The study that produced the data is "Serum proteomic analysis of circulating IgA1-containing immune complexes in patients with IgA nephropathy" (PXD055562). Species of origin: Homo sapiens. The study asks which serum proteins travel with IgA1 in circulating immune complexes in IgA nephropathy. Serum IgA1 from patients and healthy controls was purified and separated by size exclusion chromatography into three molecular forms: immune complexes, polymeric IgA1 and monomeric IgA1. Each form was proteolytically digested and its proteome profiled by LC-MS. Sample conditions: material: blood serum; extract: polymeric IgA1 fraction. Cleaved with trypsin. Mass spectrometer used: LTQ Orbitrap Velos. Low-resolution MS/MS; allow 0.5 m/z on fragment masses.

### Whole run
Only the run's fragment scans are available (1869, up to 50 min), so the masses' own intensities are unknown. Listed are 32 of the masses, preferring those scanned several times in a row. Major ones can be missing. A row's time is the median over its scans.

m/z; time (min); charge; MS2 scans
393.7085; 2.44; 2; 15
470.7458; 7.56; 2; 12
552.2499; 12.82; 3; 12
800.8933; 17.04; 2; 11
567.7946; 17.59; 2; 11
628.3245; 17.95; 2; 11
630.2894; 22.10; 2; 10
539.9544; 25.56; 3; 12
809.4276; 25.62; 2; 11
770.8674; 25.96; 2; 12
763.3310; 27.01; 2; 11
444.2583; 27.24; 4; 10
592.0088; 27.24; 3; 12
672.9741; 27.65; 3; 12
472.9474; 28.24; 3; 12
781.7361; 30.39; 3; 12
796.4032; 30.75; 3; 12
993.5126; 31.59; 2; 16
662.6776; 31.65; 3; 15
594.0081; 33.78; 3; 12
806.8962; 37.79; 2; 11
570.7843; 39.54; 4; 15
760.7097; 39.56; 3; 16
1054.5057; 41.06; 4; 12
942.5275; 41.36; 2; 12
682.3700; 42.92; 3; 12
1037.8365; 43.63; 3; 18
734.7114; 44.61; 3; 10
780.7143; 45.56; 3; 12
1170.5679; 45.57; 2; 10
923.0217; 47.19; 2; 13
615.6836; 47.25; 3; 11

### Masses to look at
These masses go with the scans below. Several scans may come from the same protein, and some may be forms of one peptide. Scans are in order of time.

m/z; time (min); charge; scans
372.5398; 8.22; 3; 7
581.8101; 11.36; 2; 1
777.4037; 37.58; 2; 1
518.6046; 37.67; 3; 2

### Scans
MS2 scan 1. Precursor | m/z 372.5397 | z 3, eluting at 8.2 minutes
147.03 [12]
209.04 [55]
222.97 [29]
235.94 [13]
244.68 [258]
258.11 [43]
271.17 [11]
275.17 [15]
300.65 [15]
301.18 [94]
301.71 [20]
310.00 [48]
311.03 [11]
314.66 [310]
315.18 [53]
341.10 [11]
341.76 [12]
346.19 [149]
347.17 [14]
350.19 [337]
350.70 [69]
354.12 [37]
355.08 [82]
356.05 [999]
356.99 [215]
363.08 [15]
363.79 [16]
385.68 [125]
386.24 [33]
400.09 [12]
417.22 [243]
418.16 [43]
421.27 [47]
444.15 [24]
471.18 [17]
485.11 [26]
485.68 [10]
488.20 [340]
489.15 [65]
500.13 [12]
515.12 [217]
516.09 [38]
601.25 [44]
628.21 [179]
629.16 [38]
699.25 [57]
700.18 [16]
Fragment annotation:
* 350.19 = b(7)^2+
* 417.22 = y(4)
* 346.19 = y(3)
* 385.68 = b(8)^2+
* 699.25 = b(7)
* 421.27 = b(9)^2+
* 418.16 = y(4) isotope
* 700.18 = b(7) isotope
Best candidate: QAAEALDAAKK [secure, 99%]

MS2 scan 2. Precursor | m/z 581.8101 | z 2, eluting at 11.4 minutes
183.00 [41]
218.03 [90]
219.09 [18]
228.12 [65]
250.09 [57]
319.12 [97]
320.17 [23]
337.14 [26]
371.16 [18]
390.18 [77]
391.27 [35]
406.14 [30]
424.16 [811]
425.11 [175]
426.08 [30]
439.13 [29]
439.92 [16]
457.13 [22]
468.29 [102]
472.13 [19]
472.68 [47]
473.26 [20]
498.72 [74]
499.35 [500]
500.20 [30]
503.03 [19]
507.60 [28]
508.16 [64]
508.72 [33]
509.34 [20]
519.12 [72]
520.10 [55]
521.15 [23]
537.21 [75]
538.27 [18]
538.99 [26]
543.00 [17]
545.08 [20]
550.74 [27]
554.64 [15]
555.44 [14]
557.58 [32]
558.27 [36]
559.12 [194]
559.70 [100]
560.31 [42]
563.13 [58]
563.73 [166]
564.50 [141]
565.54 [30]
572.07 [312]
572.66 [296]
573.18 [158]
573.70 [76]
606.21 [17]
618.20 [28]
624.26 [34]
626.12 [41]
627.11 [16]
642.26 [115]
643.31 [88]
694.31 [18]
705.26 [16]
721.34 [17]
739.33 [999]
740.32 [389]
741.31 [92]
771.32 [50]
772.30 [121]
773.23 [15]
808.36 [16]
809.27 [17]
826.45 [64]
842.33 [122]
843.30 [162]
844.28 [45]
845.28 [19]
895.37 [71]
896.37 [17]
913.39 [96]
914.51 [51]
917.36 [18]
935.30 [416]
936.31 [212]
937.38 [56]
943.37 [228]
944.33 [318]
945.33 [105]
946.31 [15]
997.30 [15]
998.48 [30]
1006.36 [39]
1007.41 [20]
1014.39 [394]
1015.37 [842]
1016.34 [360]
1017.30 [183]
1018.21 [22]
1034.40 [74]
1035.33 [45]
Fragment annotation:
* 1015.37 = y(10)
* 944.33 = y(9)
* 572.66 = prec-H2O^2+
* 843.30 = y(8)
* 772.30 = y(7)
* 945.33 = y(9) isotope
* 508.16 = y(10)^2+
* 472.68 = y(9)^2+
* 844.28 = y(8) isotope
* 773.23 = y(7) isotope
Best candidate: M[+15.9949]ATAEVLNIGK [probable, 90%]

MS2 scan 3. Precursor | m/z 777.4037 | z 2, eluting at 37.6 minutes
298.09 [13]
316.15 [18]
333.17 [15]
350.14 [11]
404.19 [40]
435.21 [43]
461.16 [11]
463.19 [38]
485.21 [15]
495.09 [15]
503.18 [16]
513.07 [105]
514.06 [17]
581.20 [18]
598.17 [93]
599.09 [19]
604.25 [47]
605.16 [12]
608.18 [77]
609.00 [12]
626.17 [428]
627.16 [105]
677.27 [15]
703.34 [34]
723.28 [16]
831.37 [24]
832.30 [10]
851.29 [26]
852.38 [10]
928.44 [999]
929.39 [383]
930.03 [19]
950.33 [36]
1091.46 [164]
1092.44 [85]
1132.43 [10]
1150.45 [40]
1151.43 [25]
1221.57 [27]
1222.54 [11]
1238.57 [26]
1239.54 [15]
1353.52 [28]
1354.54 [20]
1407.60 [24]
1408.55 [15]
Fragment annotation:
* 513.07 = b(5)
* 598.17 = y(13)-H2O^2+ or y(13)-NH3^2+
* 1150.45 = b(12)
* 404.19 = y(4)
* 703.34 = y(7)
* 1221.57 = b(13)
* 851.29 = b(9)
* 1151.43 = b(12) isotope
* 1407.60 = b(15)
* 514.06 = b(5) isotope
* 333.17 = y(3)
* 1408.55 = b(15) isotope
* 1222.54 = b(13) isotope
* 852.38 = b(9) isotope
* 1132.43 = b(12)-H2O
Best candidate: MIPGNPSPGADLAVSK [probable, 90%]

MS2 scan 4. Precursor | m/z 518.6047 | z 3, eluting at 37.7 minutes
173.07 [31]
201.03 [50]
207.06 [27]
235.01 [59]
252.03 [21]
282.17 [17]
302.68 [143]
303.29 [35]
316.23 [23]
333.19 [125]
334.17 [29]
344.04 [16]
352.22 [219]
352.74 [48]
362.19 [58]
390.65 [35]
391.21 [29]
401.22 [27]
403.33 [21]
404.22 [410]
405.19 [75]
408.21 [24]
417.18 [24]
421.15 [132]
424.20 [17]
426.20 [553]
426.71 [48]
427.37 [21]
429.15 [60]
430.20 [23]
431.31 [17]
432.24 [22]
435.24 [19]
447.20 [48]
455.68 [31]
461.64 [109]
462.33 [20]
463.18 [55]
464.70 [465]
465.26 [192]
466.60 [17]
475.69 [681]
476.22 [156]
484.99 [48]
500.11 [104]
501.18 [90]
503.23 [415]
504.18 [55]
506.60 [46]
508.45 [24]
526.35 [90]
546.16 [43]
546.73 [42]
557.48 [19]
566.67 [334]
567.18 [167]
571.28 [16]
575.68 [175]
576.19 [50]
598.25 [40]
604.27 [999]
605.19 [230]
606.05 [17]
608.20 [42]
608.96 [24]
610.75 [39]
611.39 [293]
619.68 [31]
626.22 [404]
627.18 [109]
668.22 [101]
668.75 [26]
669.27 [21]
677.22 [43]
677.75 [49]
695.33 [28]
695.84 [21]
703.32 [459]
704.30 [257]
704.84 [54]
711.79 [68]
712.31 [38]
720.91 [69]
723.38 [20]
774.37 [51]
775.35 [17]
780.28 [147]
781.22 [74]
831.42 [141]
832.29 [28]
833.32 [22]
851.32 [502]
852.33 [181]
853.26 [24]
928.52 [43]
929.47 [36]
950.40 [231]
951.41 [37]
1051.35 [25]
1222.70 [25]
Same neutral mass as scan 3, at another charge and at about the same time. Shared peaks include that scan's b(9), y(3), y(4) and y(7).
Fragment annotation:
* 426.20 = b(9)^2+
* 851.32 = b(9)
* 703.32 = y(7)
* 404.22 = y(4)
* 566.67 = b(12)-H2O^2+
* 611.39 = b(13)^2+
* 352.22 = y(7)^2+
* 852.33 = b(9) isotope
* 575.68 = b(12)^2+
* 333.19 = y(3)
* 461.64 = b(10)^2+
* 500.11 = y(5)-NH3
* 405.19 = y(4) isotope
* 429.15 = y(9)^2+
Best candidate: MIPGNPSPGADLAVSK [probable, 90%]

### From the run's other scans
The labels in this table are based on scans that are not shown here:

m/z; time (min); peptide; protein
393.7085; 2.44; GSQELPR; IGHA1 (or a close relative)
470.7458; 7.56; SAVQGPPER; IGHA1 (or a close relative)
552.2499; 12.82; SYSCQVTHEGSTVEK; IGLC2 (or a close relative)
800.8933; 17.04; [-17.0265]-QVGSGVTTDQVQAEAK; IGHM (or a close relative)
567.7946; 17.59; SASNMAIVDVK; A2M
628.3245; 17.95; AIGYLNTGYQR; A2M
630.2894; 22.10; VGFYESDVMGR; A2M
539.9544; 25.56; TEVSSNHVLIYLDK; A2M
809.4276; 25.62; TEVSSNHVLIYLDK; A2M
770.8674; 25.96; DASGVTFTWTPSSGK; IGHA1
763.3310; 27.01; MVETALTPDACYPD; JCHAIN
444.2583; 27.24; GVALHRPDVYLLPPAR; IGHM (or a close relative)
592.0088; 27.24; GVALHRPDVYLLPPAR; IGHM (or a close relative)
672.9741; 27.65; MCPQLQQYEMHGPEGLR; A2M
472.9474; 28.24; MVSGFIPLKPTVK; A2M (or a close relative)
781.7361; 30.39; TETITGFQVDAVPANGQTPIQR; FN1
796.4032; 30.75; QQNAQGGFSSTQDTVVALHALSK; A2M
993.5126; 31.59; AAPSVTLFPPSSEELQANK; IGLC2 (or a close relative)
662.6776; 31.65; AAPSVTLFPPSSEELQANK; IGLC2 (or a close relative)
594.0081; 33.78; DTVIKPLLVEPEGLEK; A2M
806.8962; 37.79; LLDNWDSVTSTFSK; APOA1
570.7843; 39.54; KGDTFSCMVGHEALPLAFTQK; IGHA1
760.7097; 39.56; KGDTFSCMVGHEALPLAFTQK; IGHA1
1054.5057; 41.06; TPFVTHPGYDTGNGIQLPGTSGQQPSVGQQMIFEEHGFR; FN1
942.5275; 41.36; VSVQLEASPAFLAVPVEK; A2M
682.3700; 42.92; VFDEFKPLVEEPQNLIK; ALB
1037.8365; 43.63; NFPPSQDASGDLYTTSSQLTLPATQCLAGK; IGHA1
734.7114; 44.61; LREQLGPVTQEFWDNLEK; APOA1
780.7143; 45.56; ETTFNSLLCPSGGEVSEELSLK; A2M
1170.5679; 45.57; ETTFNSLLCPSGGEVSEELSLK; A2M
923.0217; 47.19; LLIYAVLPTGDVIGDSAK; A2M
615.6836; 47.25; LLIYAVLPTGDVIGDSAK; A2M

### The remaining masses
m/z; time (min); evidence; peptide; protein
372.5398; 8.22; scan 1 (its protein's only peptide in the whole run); QAAEALDAAKK; ALPI (rests on one peptide)
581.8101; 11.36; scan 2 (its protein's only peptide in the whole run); M[+15.9949]ATAEVLNIGK; PAICS (rests on one peptide)
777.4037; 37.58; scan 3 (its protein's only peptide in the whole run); MIPGNPSPGADLAVSK; GCRG224 (rests on one peptide)
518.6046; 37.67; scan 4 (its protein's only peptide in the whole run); MIPGNPSPGADLAVSK; GCRG224 (rests on one peptide)